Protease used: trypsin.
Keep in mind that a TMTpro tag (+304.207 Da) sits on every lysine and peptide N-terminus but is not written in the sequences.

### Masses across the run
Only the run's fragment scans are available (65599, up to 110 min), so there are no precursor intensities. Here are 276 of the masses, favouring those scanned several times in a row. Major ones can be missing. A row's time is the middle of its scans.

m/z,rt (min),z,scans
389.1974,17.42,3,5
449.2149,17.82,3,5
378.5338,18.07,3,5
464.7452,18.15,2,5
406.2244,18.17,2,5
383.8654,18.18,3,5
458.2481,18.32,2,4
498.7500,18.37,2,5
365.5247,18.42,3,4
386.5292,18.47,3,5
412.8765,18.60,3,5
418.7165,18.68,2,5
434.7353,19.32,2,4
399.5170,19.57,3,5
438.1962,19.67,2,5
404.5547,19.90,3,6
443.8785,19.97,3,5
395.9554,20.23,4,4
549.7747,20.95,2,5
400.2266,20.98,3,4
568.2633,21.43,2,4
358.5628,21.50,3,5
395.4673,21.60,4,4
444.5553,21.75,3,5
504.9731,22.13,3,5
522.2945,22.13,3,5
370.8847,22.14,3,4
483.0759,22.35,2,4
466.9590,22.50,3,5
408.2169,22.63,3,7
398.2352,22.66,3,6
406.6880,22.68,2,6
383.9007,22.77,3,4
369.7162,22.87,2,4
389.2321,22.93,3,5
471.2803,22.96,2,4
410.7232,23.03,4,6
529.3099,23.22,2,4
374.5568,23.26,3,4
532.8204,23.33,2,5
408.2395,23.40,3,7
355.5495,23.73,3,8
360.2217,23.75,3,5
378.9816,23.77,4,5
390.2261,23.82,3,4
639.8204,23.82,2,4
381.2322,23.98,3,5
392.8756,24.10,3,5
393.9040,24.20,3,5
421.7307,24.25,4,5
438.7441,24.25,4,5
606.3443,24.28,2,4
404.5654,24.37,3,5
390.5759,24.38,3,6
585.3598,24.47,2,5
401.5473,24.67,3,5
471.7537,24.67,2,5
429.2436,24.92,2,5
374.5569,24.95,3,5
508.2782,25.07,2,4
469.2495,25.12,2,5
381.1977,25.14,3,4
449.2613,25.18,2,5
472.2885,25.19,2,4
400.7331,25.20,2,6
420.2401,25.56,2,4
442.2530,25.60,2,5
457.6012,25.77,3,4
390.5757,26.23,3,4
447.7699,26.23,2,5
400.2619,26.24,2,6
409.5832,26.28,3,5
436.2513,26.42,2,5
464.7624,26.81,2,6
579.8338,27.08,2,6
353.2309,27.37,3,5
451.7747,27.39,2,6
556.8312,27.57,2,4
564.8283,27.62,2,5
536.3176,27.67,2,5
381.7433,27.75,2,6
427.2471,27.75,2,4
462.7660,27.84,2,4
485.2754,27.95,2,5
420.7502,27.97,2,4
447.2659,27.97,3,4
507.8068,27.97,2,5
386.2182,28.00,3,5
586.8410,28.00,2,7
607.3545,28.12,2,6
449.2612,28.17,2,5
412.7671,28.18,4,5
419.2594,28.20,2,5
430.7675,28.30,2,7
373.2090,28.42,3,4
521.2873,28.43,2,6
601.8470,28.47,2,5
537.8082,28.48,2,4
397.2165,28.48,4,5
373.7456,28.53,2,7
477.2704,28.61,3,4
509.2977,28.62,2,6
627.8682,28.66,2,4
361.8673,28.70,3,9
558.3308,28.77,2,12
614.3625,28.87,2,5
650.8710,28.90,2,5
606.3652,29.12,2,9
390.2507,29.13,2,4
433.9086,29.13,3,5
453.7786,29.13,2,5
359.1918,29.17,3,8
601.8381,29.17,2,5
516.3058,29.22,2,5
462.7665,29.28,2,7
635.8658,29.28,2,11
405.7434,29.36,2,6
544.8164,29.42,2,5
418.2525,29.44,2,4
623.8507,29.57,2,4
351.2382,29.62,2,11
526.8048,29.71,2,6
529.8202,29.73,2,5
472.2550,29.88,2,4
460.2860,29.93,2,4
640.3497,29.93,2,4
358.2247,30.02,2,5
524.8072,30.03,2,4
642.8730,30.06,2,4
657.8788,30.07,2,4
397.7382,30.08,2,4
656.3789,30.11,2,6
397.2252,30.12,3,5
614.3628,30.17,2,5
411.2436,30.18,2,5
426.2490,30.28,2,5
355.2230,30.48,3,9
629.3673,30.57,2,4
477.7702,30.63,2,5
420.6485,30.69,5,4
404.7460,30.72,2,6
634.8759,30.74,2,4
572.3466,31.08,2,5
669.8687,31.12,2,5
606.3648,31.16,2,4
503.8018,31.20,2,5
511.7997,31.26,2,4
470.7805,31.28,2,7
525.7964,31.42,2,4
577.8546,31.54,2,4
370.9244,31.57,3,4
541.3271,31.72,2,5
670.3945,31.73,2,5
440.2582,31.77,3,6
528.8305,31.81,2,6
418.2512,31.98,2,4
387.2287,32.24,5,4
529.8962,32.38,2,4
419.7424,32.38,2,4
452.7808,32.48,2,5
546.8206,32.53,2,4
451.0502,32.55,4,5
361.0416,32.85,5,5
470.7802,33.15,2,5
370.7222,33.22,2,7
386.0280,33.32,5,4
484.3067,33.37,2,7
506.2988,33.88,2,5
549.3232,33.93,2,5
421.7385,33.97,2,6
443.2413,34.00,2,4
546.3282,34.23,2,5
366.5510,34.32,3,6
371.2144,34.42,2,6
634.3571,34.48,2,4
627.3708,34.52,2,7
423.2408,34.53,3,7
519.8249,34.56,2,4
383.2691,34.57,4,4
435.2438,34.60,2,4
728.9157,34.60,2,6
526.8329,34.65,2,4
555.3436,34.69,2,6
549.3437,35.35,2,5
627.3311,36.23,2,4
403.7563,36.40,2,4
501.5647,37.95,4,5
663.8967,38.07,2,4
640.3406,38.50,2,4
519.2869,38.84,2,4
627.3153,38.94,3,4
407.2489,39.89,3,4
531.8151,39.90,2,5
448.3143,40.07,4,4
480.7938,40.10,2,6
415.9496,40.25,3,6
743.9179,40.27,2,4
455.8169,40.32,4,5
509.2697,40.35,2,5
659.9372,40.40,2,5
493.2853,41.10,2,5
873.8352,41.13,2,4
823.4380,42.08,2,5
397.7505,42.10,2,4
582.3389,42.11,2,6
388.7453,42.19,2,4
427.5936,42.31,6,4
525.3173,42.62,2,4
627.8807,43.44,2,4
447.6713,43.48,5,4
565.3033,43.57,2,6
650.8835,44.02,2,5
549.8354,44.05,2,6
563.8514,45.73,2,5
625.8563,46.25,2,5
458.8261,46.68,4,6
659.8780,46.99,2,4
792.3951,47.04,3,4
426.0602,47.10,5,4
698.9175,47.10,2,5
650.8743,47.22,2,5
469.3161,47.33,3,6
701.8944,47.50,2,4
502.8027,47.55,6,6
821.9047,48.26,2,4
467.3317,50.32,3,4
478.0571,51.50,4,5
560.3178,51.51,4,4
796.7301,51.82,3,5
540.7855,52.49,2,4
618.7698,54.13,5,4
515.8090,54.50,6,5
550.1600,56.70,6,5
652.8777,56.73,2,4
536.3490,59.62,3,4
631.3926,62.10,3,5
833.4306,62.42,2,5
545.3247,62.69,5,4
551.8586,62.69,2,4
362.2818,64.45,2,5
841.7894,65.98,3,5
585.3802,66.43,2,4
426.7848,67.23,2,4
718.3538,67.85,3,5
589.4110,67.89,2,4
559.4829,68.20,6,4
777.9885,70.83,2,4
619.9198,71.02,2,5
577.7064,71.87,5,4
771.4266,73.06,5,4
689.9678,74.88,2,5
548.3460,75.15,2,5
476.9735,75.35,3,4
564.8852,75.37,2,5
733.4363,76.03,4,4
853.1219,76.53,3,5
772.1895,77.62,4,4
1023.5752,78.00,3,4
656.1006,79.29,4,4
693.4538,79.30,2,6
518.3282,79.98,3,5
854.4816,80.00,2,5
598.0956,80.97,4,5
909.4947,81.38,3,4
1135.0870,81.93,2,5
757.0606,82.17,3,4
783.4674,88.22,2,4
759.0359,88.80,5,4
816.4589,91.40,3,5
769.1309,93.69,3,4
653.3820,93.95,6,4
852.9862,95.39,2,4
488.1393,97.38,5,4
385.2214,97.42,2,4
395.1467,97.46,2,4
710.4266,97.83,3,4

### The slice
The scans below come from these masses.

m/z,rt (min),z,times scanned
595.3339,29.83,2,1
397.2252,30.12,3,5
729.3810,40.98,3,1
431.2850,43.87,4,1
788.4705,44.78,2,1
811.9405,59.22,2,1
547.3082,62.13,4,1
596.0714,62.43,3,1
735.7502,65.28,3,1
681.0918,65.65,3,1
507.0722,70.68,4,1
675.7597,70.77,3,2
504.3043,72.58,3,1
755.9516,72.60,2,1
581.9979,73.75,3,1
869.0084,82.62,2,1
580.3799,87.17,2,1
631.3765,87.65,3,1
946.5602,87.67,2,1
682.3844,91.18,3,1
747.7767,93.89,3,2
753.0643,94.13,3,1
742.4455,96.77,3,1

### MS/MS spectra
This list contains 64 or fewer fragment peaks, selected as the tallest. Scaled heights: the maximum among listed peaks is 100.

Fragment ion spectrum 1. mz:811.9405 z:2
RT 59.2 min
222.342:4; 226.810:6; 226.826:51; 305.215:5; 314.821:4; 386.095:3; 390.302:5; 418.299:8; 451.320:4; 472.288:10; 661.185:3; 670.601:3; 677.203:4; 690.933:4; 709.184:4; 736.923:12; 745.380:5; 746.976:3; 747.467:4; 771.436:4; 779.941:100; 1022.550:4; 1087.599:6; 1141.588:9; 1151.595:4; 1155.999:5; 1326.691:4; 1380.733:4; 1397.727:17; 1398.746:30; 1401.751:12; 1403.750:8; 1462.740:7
Labelled peaks: 472.288 -> y4, 771.436 -> y7 +AVE, 418.299 -> b1 +L, 1022.550 -> b7, 1151.595 -> b8 +E, 1141.588 -> y11-CH4SO, 1087.599 -> b8-CH4SO, 390.302 -> a1, 779.941 -> p-CH4SO^2, 305.215 -> whole tag
Best match: LSAM[+15.9949]EAVEIPSR (fairly high)

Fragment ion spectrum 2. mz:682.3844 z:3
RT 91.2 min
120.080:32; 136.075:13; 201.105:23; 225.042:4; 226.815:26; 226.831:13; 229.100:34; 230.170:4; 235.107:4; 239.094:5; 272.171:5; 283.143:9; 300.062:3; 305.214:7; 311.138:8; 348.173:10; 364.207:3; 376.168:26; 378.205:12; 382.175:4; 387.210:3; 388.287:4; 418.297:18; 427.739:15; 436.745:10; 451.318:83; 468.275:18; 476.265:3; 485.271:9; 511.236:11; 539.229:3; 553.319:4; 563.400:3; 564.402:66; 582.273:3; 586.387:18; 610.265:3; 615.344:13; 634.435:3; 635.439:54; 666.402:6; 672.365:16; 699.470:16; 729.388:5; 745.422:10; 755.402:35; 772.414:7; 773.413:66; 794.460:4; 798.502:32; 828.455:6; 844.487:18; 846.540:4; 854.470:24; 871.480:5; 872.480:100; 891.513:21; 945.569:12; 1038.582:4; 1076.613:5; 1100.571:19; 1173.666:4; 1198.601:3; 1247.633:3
Labelled peaks: 451.318 -> y1 +K, 564.402 -> y2 +L, 635.439 -> y3 +A, 798.502 -> y4 +Y, 945.569 -> y5 +F, 1076.613 -> y6 +M, 1173.666 -> y7 +P, 468.275 -> b1 +Y, 615.344 -> b2 +F, 672.365 -> b3 +G, 773.413 -> b4 +T, 872.480 -> b5 +V, 1100.571 -> b7 +PM, 1247.633 -> b8 +F, 755.402 -> b4-H2O, 854.470 -> b5-H2O, 745.422 -> a4, 844.487 -> a5, 201.105 -> int(PM-CO), 229.100 -> int(PM), 235.107 -> int(YA), 283.143 -> int(FY-CO), 311.138 -> int(FY), 376.168 -> int(PMF), 382.175 -> int(FYA), 539.229 -> int(PMFY), 610.265 -> int(PMFYA), 120.080 -> imm F, 136.075 -> imm Y, 305.214 -> whole tag
Best match: YFGTVPMFYALK (high)

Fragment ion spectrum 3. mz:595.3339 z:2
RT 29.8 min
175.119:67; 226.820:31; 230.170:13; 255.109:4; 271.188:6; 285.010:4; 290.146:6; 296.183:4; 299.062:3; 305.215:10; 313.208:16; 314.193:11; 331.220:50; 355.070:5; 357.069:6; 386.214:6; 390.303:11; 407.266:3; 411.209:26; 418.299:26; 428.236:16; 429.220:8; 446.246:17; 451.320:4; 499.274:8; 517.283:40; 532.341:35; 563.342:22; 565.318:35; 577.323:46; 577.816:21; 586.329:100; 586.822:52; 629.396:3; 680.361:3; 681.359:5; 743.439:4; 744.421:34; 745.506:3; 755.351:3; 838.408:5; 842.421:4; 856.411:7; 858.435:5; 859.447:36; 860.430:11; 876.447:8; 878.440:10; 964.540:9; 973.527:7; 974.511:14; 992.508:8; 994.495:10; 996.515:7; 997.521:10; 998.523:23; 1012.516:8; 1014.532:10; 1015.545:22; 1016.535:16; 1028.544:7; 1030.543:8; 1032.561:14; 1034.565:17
Labelled peaks: 175.119 -> y1 +R, 331.220 -> y2 +R, 446.246 -> y3 +D, 418.299 -> b1 +L, 532.341 -> b2 +N, 629.396 -> b3 +P, 744.421 -> b4 +D, 859.447 -> b5 +D, 1015.545 -> b6 +R, 313.208 -> y2-H2O, 314.193 -> y2-NH3, 428.236 -> y3-H2O, 429.220 -> y3-NH3, 842.421 -> b5-NH3, 998.523 -> b6-NH3, 499.274 -> b6-H2O^2, 390.303 -> a1, 586.329 -> p-H2O^2, 586.822 -> p-NH3^2, 305.215 -> whole tag
Best match: LNPDDRR (high)

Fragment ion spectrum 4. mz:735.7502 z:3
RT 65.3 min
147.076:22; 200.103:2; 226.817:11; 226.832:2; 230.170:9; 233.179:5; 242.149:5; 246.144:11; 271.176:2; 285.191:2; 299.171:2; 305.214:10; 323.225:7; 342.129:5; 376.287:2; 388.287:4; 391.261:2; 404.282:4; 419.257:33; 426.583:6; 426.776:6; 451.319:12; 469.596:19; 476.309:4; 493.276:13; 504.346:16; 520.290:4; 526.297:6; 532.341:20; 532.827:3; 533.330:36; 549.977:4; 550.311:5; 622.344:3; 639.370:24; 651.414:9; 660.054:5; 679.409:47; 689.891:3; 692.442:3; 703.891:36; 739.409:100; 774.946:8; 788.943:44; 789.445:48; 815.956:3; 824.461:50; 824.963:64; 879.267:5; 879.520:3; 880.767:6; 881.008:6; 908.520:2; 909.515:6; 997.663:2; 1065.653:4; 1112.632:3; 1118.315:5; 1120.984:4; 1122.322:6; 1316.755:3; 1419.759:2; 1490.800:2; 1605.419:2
Labelled peaks: 147.076 -> y1 +Q, 246.144 -> y2 +V, 426.776 -> b2^2 +KD, 476.309 -> b3^2 +V, 1065.653 -> b4 +N, 533.330 -> b4^2, 639.370 -> b6^2 +PD, 703.891 -> b7^2 +E, 739.409 -> b8^2 +A, 788.943 -> b9^2 +V, 824.461 -> b10^2 +A, 881.008 -> b11^2 +I, 909.515 -> b12^2 +G, 299.171 -> y3-H2O, 815.956 -> b10-NH3^2, 200.103 -> int(GAA), 242.149 -> int(AVA), 342.129 -> int(PDE), 305.214 -> whole tag, 789.445 -> b9^2 isotope, 824.963 -> b10^2 isotope
Best match: KDVNPDEAVAIGAAVQ (high)

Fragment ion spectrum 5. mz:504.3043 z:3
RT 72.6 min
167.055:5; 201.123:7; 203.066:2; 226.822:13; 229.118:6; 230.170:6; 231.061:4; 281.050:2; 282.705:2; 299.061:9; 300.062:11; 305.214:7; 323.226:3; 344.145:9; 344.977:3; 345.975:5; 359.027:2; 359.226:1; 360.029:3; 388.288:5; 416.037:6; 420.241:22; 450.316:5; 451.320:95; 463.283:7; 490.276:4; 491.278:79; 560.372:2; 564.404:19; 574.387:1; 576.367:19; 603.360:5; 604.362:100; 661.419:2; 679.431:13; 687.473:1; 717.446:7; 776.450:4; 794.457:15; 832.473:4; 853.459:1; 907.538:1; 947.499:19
Labelled peaks: 451.320 -> y1 +K, 564.404 -> y2 +L, 282.705 -> y2^2, 679.431 -> y3 +D, 794.457 -> y4 +D, 907.538 -> y5 +I, 420.241 -> b1 +D, 491.278 -> b2 +A, 604.362 -> b3 +I, 717.446 -> b4 +I, 832.473 -> b5 +D, 947.499 -> b6 +D, 661.419 -> y3-H2O, 776.450 -> y4-H2O, 463.283 -> a2, 576.367 -> a3, 201.123 -> int(ID-CO), 203.066 -> int(DD-CO), 229.118 -> int(ID), 231.061 -> int(DD), 344.145 -> int(IDD), 305.214 -> whole tag
Best match: DAIIDDLK (high)

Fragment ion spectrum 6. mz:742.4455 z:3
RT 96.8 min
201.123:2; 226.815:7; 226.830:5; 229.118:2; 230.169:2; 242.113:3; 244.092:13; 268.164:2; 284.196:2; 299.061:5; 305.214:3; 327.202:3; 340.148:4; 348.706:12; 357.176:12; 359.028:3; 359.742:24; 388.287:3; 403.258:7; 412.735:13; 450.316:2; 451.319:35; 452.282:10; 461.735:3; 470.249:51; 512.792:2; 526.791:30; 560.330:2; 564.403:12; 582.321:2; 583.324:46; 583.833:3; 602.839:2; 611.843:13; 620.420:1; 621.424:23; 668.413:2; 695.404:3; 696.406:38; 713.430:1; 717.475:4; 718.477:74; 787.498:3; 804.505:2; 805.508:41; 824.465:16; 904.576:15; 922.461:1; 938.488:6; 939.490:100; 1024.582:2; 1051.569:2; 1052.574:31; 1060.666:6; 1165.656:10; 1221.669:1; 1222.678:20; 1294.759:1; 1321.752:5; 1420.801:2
Labelled peaks: 451.319 -> y1 +K, 564.403 -> y2 +L, 621.424 -> y3 +G, 718.477 -> y4 +P, 359.742 -> y4^2, 805.508 -> y5 +S, 403.258 -> y5^2, 904.576 -> y6 +V, 1060.666 -> y8 +GV, 452.282 -> b1 +F, 583.324 -> b2 +M, 696.406 -> b3 +L, 824.465 -> b4 +Q, 939.490 -> b5 +D, 1052.574 -> b6 +L, 1165.656 -> b7 +L, 1222.678 -> b8 +G, 1321.752 -> b9 +V, 787.498 -> y5-H2O, 922.461 -> b5-NH3, 668.413 -> a3, 1024.582 -> a6, 201.123 -> int(DL-CO), 229.118 -> int(DL), 242.113 -> int(SPG), 244.092 -> int(QD), 268.164 -> int(PGL), 284.196 -> int(LLG), 357.176 -> int(LQD), 305.214 -> whole tag
Best match: FMLQDLLGVVSPGLK (high)

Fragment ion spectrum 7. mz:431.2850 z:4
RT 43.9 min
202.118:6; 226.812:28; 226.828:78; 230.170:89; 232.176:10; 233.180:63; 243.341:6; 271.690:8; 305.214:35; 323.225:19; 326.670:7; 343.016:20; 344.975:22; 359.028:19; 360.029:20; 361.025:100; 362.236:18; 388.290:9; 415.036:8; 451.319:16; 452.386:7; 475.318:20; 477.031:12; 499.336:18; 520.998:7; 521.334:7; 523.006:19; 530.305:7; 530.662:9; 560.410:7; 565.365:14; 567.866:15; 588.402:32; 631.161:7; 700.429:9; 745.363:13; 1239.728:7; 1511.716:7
Labelled peaks: 451.319 -> y1 +K, 565.365 -> y2 +N, 499.336 -> y3^2 +K, 567.866 -> y4^2 +H, 362.236 -> b1 +G, 475.318 -> b2 +L, 588.402 -> b3 +I, 560.410 -> a3, 305.214 -> whole tag
Best match: GLIHKNK (high)

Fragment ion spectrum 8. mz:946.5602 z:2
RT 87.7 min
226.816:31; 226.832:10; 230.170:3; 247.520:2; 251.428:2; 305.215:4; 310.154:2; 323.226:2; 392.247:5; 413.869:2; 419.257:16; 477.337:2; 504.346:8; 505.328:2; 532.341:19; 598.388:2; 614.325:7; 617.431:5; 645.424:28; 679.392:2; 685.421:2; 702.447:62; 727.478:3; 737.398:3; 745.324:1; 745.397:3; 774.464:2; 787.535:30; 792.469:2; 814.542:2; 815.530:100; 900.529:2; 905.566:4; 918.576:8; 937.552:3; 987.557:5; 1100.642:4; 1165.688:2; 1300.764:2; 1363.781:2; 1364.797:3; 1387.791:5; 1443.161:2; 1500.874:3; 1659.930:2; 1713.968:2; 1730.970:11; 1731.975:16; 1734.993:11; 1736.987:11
Labelled peaks: 900.529 -> y8, 987.557 -> y9 +S, 1100.642 -> y10 +L, 1300.764 -> y12 +SL, 1387.791 -> y13 +S, 1500.874 -> y14 +I, 392.247 -> b1 +S, 505.328 -> b2 +I, 679.392 -> b4 +SS, 792.469 -> b5 +L, 905.566 -> b6 +L, 774.464 -> b5-H2O, 477.337 -> a2, 937.552 -> p-H2O^2, 305.215 -> whole tag
Best match: SISSLLSQNVSLLAR (fairly high)

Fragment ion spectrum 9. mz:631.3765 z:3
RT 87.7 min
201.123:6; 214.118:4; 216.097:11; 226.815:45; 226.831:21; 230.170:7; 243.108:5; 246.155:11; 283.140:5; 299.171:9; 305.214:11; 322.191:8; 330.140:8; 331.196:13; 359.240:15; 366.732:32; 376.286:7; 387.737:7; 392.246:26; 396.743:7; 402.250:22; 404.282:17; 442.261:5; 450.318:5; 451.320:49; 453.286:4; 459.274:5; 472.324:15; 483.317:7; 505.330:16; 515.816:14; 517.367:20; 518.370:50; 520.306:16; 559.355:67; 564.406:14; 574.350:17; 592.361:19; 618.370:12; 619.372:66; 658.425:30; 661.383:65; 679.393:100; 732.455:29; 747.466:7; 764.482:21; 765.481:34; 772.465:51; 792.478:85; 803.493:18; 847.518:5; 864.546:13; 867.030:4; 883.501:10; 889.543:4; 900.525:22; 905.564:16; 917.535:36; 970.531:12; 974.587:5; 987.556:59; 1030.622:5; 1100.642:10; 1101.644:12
The same neutral mass as scan 8, at another charge and at about the same time. Shared peaks include that scan's b1, b2, b4, b5, b6, y8, y9 and y10.
Labelled peaks: 246.155 -> y2 +AR, 359.240 -> y3 +L, 472.324 -> y4 +L, 559.355 -> y5 +S, 658.425 -> y6 +V, 772.465 -> y7 +N, 900.525 -> y8 +Q, 987.556 -> y9 +S, 1100.642 -> y10 +L, 392.246 -> b1 +S, 505.330 -> b2 +I, 592.361 -> b3 +S, 679.393 -> b4 +S, 792.478 -> b5 +L, 905.564 -> b6 +L, 883.501 -> y8-NH3, 970.531 -> y9-NH3, 574.350 -> b3-H2O, 661.383 -> b4-H2O, 974.587 -> b7-H2O, 764.482 -> a5, 201.123 -> int(IS), 214.118 -> int(NV), 216.097 -> int(SQ), 243.108 -> int(QN), 330.140 -> int(SQN), 305.214 -> whole tag, 1101.644 -> y10 isotope
Best match: SISSLLSQNVSLLAR (high)

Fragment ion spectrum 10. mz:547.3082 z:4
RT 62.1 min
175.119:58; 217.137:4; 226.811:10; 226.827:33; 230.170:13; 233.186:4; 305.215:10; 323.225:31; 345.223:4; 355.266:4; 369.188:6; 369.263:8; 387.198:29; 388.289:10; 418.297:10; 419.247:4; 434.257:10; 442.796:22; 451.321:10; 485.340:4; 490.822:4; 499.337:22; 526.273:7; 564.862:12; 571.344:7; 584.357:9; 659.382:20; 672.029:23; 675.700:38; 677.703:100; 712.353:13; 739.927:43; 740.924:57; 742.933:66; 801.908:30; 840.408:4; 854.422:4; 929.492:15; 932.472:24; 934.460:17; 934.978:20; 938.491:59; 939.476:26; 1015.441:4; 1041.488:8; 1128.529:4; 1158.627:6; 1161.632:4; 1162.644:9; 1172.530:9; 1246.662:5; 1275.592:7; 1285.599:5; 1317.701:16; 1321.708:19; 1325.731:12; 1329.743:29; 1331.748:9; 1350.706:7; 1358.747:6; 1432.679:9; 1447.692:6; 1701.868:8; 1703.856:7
Labelled peaks: 175.119 -> y1 +R, 387.198 -> y3 +PD, 369.263 -> b1^2 +K, 442.796 -> b2^2 +F, 499.337 -> b3^2 +L, 564.862 -> b4^2 +M, 369.188 -> y3-H2O, 526.273 -> y4-NH3, 712.353 -> y5-NH3, 840.408 -> y6-NH3, 1041.488 -> y8-NH3, 1172.530 -> y9-NH3, 1285.599 -> y10-NH3, 1432.679 -> y11-NH3, 490.822 -> b3-NH3^2, 305.215 -> whole tag
Best match: KFLMNSQWRPDR (fairly high)

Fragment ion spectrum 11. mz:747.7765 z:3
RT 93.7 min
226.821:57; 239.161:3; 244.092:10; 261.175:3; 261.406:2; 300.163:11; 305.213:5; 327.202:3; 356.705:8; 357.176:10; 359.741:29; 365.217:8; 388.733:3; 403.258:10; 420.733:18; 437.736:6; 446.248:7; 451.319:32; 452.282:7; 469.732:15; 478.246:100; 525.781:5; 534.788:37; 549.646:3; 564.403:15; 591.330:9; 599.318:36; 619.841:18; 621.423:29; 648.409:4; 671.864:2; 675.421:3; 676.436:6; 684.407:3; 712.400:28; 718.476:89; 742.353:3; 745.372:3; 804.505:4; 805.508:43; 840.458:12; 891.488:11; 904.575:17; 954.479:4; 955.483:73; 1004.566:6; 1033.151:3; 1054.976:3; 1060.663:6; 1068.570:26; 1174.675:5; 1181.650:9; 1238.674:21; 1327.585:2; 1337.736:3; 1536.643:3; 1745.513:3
Relative to scan 6, the neutral mass is about 15.99 Da heavier. Shared peaks include that scan's y2, y3, y4, y4^2, y5, y5^2, y6 and y8. Shifted by that mass: that scan's b2 to 599.318, b3 to 712.400, b4 to 840.458, b5 to 955.483, b6 to 1068.570.
Labelled peaks: 451.319 -> y1 +K, 564.403 -> y2 +L, 621.423 -> y3 +G, 718.476 -> y4 +P, 359.741 -> y4^2, 805.508 -> y5 +S, 403.258 -> y5^2, 904.575 -> y6 +V, 1060.663 -> y8 +GV, 452.282 -> b1 +F, 599.318 -> b2 +M[+15.9949], 712.400 -> b3 +L, 840.458 -> b4 +Q, 955.483 -> b5 +D, 1068.570 -> b6 +L, 1181.650 -> b7 +L, 1238.674 -> b8 +G, 1337.736 -> b9 +V, 891.488 -> b5-CH4SO, 1004.566 -> b6-CH4SO, 1174.675 -> b8-CH4SO, 684.407 -> a3, 244.092 -> int(QD), 357.176 -> int(LQD), 305.213 -> whole tag
Best match: FM[+15.9949]LQDLLGVVSPGLK (high)

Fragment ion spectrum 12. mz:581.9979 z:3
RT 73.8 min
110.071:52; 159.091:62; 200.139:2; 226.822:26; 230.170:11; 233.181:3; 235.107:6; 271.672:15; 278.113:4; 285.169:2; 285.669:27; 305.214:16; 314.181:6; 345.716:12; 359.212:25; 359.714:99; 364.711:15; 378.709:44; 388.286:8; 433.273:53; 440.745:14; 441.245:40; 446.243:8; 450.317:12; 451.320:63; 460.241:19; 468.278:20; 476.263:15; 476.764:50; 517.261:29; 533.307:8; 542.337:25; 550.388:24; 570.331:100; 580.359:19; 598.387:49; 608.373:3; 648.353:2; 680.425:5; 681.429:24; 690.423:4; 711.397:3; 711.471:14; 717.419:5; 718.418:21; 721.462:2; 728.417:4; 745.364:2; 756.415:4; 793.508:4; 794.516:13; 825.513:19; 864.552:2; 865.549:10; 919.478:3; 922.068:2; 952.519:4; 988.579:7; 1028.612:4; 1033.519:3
Labelled peaks: 451.320 -> y1 +K, 598.387 -> y2 +F, 711.471 -> y3 +L, 825.513 -> y4 +N, 988.579 -> y5 +Y, 433.273 -> b1 +Q, 570.331 -> b2 +H, 285.669 -> b2^2, 756.415 -> b3 +W, 378.709 -> b3^2, 919.478 -> b4 +Y, 460.241 -> b4^2, 1033.519 -> b5 +N, 517.261 -> b5^2, 542.337 -> a2, 728.417 -> a3, 278.113 -> int(YN), 110.071 -> imm H, 159.091 -> imm W, 305.214 -> whole tag
Best match: QHWYNLFK (high)
Likely co-fragmented peptide: YLHYALMVK, charge 3, m/z 582.68; its peaks: 550.388 -> y2, 681.429 -> y3, 718.418 -> b3, 794.516 -> y4, 865.549 -> y5, 952.519 -> b5, 1028.612 -> y6

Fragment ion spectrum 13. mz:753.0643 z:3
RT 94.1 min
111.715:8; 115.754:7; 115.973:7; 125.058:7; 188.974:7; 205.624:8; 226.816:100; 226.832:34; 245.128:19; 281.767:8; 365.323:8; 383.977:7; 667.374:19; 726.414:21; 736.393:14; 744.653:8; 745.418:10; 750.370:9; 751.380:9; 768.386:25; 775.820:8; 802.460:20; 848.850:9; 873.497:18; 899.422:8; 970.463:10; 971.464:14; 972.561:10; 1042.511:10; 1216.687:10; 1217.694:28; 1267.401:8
Labelled peaks: 802.460 -> y8, 873.497 -> y9 +A, 972.561 -> y10 +V, 1216.687 -> y12 +PF, 768.386 -> b5, 899.422 -> b6 +M, 970.463 -> b7 +A, 750.370 -> b5-H2O
Best match: MSGTSMAAPFVAGMAALALR (fairly high)

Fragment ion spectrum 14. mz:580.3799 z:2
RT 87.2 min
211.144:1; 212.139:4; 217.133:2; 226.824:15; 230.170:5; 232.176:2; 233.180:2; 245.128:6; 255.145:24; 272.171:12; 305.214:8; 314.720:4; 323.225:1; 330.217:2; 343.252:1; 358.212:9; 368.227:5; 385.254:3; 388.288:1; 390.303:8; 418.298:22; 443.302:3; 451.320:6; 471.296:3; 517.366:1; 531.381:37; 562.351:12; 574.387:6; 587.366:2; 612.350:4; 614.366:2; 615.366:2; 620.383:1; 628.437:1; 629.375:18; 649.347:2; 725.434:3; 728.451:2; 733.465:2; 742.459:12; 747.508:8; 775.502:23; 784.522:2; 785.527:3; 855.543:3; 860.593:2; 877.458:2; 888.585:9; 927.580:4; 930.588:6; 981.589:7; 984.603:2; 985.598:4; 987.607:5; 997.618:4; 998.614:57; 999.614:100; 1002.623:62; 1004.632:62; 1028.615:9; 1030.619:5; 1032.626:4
Labelled peaks: 272.171 -> y2 +PR, 385.254 -> y3 +L, 629.375 -> y5 +PF, 742.459 -> y6 +L, 418.298 -> b1 +I, 531.381 -> b2 +L, 628.437 -> b3 +P, 775.502 -> b4 +F, 888.585 -> b5 +L, 255.145 -> y2-NH3, 368.227 -> y3-NH3, 612.350 -> y5-NH3, 725.434 -> y6-NH3, 390.303 -> a1, 747.508 -> a4, 860.593 -> a5, 358.212 -> int(LPF), 471.296 -> int(LPFL), 305.214 -> whole tag
Best match: ILPFLPR (fairly high)

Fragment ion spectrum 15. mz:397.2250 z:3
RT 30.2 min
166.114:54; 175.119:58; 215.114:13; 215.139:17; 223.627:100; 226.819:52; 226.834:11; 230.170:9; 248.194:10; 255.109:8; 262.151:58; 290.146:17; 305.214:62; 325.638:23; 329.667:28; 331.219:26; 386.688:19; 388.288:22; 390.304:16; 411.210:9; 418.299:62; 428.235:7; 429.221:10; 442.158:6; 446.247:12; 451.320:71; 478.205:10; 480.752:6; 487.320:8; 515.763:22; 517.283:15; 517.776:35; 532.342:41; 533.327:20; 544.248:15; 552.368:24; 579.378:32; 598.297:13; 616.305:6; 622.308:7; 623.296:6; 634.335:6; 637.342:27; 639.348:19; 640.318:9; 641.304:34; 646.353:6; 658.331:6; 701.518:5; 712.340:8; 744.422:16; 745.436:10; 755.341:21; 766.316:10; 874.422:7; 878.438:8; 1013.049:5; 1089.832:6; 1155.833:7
Same neutral mass as scan 3, at another charge and at about the same time. Recurring here: scan 3's b1, b2, b4, y1, y2 and y3.
Labelled peaks: 175.119 -> y1 +R, 331.219 -> y2 +R, 166.114 -> y2^2, 446.247 -> y3 +D, 223.627 -> y3^2, 658.331 -> y5 +PD, 329.667 -> y5^2, 386.688 -> y6^2 +N, 418.299 -> b1 +L, 532.342 -> b2 +N, 744.422 -> b4 +PD, 428.235 -> y3-H2O, 429.221 -> y3-NH3, 215.114 -> y3-NH3^2, 544.248 -> y4-NH3, 640.318 -> y5-H2O, 641.304 -> y5-NH3, 755.341 -> y6-NH3, 390.304 -> a1, 442.158 -> int(NPDD), 305.214 -> whole tag
Best match: LNPDDRR (high)

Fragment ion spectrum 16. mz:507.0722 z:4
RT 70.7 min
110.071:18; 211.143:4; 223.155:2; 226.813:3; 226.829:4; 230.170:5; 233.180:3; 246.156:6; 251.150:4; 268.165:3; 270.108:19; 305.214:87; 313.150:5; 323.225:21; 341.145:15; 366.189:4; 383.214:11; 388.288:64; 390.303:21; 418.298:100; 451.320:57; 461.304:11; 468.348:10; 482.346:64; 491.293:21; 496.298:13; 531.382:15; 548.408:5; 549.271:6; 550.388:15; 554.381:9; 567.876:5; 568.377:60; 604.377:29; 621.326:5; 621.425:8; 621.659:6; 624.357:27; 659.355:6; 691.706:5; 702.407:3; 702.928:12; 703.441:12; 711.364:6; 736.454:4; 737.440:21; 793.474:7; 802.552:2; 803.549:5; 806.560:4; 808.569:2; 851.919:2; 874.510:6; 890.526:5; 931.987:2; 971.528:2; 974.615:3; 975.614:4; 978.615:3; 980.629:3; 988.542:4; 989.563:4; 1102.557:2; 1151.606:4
Labelled peaks: 451.320 -> y1 +K, 550.388 -> y2 +V, 621.425 -> y3 +A, 736.454 -> y4 +D, 793.474 -> y5 +G, 890.526 -> y6 +P, 491.293 -> b1 +W, 604.377 -> b2 +L, 703.441 -> b3 +V, 568.377 -> b4^2 +K, 702.928 -> b7^2 +PGD, 270.108 -> int(PGD), 341.145 -> int(PGDA), 702.407 -> int(KPGD), 305.214 -> whole tag
Best match: WLVKPGDAVK (high)

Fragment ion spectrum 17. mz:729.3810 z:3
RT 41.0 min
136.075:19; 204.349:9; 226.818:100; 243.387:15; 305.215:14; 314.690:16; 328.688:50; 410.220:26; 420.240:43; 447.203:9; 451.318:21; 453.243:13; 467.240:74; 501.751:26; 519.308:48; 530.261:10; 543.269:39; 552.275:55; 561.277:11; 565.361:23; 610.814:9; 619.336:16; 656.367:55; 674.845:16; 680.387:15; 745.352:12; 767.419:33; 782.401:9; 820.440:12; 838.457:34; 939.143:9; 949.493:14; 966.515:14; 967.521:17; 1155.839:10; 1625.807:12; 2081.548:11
Labelled peaks: 451.318 -> y1 +K, 565.361 -> y2 +N, 680.387 -> y3 +D, 767.419 -> y4 +S, 838.457 -> y5 +A, 966.515 -> y6 +Q, 420.240 -> b1 +D, 519.308 -> b2 +V, 656.367 -> b3 +H, 328.688 -> b3^2, 410.220 -> b4^2 +Y, 467.240 -> b5^2 +N, 561.277 -> b7^2 +ST, 610.814 -> b8^2 +V, 674.845 -> b9^2 +Q, 820.440 -> y5-H2O, 949.493 -> y6-NH3, 501.751 -> b6-H2O^2, 552.275 -> b7-H2O^2, 136.075 -> imm Y, 305.215 -> whole tag
Best match: DVHYNSTVQASDNK (high)

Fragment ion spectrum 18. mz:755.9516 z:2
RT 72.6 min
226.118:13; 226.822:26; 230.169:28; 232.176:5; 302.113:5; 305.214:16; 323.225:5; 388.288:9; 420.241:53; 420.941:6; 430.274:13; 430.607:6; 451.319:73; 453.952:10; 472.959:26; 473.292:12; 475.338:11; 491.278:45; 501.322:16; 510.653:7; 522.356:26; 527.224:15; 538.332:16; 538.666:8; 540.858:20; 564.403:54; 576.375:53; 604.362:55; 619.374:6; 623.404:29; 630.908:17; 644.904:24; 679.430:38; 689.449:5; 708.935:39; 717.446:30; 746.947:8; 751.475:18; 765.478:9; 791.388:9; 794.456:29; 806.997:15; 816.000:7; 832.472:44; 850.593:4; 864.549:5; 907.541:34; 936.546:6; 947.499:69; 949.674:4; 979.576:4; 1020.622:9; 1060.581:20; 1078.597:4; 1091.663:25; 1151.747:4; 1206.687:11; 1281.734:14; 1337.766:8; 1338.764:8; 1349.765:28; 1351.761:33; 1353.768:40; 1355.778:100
The same neutral mass as scan 5, in a different charge state and at about the same time. Recurring here: that scan's b4, b5, b6, y1, y2, y3, y4 and y5.
Labelled peaks: 451.319 -> y1 +K, 564.403 -> y2 +L, 679.430 -> y3 +D, 794.456 -> y4 +D, 907.541 -> y5 +I, 1020.622 -> y6 +I, 1091.663 -> y7 +A, 420.241 -> b1 +D, 491.278 -> b2 +A, 604.362 -> b3 +I, 717.446 -> b4 +I, 832.472 -> b5 +D, 947.499 -> b6 +D, 1060.581 -> b7 +L, 689.449 -> a4, 746.947 -> p-H2O^2, 305.214 -> whole tag
Best match: DAIIDDLK (high)

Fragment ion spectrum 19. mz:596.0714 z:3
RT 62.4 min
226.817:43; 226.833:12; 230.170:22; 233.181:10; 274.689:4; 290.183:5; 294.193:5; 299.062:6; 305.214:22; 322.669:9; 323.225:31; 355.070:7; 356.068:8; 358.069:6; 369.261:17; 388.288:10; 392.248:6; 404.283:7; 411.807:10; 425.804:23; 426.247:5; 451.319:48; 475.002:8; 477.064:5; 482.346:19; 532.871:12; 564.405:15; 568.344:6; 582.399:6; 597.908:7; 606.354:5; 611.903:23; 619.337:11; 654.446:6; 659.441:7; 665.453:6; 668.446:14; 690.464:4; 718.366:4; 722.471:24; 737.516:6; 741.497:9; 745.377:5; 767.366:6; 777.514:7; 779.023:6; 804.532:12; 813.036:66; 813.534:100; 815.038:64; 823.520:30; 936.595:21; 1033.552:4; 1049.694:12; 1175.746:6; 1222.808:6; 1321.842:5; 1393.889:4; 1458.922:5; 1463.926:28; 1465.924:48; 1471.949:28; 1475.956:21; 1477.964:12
Labelled peaks: 451.319 -> y1 +K, 564.405 -> y2 +I, 665.453 -> y3 +T, 722.471 -> y4 +G, 823.520 -> y5 +T, 936.595 -> y6 +L, 1049.694 -> y7 +I, 737.516 -> b1 +K, 369.261 -> b1^2, 425.804 -> b2^2 +I, 482.346 -> b3^2 +L, 532.871 -> b4^2 +T, 1222.808 -> b6 +GT, 611.903 -> b6^2, 668.446 -> b7^2 +I, 659.441 -> b7-H2O^2, 305.214 -> whole tag
Best match: KILTGTIK (high)

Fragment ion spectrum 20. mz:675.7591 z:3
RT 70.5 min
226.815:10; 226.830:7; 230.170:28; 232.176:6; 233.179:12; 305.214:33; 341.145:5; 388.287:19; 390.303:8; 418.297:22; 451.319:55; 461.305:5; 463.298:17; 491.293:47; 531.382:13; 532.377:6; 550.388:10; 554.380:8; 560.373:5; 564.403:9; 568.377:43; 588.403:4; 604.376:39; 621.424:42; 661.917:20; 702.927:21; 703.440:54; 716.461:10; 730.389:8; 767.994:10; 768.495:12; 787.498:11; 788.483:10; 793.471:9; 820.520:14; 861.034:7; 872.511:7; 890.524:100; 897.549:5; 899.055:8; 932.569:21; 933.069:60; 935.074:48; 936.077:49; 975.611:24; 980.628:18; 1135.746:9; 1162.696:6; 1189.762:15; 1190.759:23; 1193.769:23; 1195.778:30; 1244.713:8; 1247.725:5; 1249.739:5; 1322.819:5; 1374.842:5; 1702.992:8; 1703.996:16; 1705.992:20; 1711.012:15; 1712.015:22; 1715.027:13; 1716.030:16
Same neutral mass as scan 16, at another charge and at about the same time. The peaks in common include scan 16's b3, b4^2, b7^2, y1, y2, y3, y5 and y6.
Labelled peaks: 451.319 -> y1 +K, 550.388 -> y2 +V, 621.424 -> y3 +A, 793.471 -> y5 +GD, 890.524 -> y6 +P, 1322.819 -> y7 +K, 661.917 -> y7^2, 767.994 -> y9^2 +LV, 491.293 -> b1 +W, 604.376 -> b2 +L, 703.440 -> b3 +V, 1135.746 -> b4 +K, 568.377 -> b4^2, 702.927 -> b7^2 +PGD, 532.377 -> y2-H2O, 872.511 -> y6-H2O, 463.298 -> a1, 341.145 -> int(PGDA), 305.214 -> whole tag, 768.495 -> y9^2 isotope
Best match: WLVKPGDAVK (high)

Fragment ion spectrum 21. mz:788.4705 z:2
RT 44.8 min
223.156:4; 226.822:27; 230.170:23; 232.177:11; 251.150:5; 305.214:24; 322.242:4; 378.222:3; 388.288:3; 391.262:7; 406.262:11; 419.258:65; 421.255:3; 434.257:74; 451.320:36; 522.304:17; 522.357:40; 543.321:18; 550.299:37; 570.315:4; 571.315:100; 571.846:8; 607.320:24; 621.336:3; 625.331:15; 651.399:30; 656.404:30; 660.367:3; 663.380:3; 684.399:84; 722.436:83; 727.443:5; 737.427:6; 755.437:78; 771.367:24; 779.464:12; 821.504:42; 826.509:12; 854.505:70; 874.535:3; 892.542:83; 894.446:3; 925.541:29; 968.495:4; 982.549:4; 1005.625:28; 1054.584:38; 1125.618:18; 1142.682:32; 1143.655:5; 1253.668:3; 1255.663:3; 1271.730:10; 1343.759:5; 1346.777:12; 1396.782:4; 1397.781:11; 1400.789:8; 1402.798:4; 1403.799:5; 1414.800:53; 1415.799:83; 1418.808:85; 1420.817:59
Labelled peaks: 451.320 -> y1 +K, 522.357 -> y2 +A, 651.399 -> y3 +E, 722.436 -> y4 +A, 821.504 -> y5 +V, 892.542 -> y6 +A, 1005.625 -> y7 +I, 1142.682 -> y8 +H, 571.846 -> y8^2, 434.257 -> b1 +E, 571.315 -> b2 +H, 684.399 -> b3 +I, 755.437 -> b4 +A, 378.222 -> b4^2, 854.505 -> b5 +V, 925.541 -> b6 +A, 1054.584 -> b7 +E, 1125.618 -> b8 +A, 874.535 -> y6-H2O, 737.427 -> b4-H2O, 406.262 -> a1, 543.321 -> a2, 656.404 -> a3, 727.443 -> a4, 826.509 -> a5, 779.464 -> p-H2O^2, 223.156 -> int(HI-CO), 251.150 -> int(HI), 421.255 -> int(HIAV), 305.214 -> whole tag
Best match: EHIAVAEAK (high)

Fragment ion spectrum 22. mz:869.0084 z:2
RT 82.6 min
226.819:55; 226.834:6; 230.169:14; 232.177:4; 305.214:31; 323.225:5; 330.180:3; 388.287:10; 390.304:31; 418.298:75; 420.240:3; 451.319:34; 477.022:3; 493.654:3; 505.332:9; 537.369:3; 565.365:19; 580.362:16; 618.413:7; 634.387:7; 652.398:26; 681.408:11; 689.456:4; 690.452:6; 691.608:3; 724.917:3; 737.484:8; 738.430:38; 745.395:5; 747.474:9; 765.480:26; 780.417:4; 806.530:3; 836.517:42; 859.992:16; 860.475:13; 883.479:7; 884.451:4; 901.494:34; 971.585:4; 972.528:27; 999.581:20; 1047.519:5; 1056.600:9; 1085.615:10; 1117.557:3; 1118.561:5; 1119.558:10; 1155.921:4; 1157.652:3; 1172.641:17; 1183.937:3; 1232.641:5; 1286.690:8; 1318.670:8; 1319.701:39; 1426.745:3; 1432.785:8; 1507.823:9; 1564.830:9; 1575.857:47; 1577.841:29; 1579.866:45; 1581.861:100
Labelled peaks: 451.319 -> y1 +K, 580.362 -> y2 +E, 681.408 -> y3 +T, 738.430 -> y4 +G, 901.494 -> y5 +Y, 972.528 -> y6 +A, 1085.615 -> y7 +L, 1172.641 -> y8 +S, 1319.701 -> y9 +F, 418.298 -> b1 +I, 565.365 -> b2 +F, 652.398 -> b3 +S, 765.480 -> b4 +L, 836.517 -> b5 +A, 999.581 -> b6 +Y, 1056.600 -> b7 +G, 1157.652 -> b8 +T, 1286.690 -> b9 +E, 883.479 -> y5-H2O, 634.387 -> b3-H2O, 747.474 -> b4-H2O, 390.304 -> a1, 537.369 -> a2, 737.484 -> a4, 971.585 -> a6, 859.992 -> p-H2O^2, 305.214 -> whole tag
Best match: IFSLAYGTEK (high)

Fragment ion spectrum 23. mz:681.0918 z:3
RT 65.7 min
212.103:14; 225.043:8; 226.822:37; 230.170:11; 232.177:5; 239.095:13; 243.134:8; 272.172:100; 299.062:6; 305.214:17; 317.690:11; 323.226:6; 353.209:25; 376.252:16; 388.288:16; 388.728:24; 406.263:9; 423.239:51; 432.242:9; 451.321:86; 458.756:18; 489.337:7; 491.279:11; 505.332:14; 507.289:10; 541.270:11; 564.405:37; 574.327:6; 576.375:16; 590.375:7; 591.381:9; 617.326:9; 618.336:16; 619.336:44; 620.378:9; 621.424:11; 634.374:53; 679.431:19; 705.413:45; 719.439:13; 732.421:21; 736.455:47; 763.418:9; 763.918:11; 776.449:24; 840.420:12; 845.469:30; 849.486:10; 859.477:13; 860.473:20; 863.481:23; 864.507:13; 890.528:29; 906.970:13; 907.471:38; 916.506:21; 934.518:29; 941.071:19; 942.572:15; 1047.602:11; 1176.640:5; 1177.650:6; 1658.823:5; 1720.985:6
Compared with scan 16, this peptide measures about 15.99 Da heavier. Recurring here: that scan's y1, y3, y4 and y6. Shifted by that mass, divided by the ion's charge: that scan's b1 to 507.289, b2 to 620.378, b3 to 719.439, b4^2 to 576.375.
Labelled peaks: 451.321 -> y1 +K, 621.424 -> y3 +AV, 736.455 -> y4 +D, 890.528 -> y6 +PG, 507.289 -> b1 +W[+15.9949], 620.378 -> b2 +L, 719.439 -> b3 +V, 576.375 -> b4^2 +K, 776.449 -> y5-NH3, 388.728 -> y5-NH3^2, 305.214 -> whole tag
Best match: W[+15.9949]LVKPGDAVK (fairly high)

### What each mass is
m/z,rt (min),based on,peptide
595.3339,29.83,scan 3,LNPDDRR
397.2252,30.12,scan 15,LNPDDRR
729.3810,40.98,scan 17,DVHYNSTVQASDNK
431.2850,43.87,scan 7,GLIHKNK
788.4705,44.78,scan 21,EHIAVAEAK
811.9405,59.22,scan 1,LSAM[+15.9949]EAVEIPSR
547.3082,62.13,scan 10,KFLMNSQWRPDR
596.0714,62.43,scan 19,KILTGTIK
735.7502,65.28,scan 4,KDVNPDEAVAIGAAVQ
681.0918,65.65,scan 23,W[+15.9949]LVKPGDAVK
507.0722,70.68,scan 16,WLVKPGDAVK
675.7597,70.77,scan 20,WLVKPGDAVK
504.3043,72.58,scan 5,DAIIDDLK
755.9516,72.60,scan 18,DAIIDDLK
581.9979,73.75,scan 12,QHWYNLFK
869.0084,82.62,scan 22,IFSLAYGTEK
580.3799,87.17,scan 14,ILPFLPR
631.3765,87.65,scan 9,SISSLLSQNVSLLAR
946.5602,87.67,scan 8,SISSLLSQNVSLLAR
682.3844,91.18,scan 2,YFGTVPMFYALK
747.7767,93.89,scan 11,FM[+15.9949]LQDLLGVVSPGLK
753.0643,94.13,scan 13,MSGTSMAAPFVAGMAALALR
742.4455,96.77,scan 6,FMLQDLLGVVSPGLK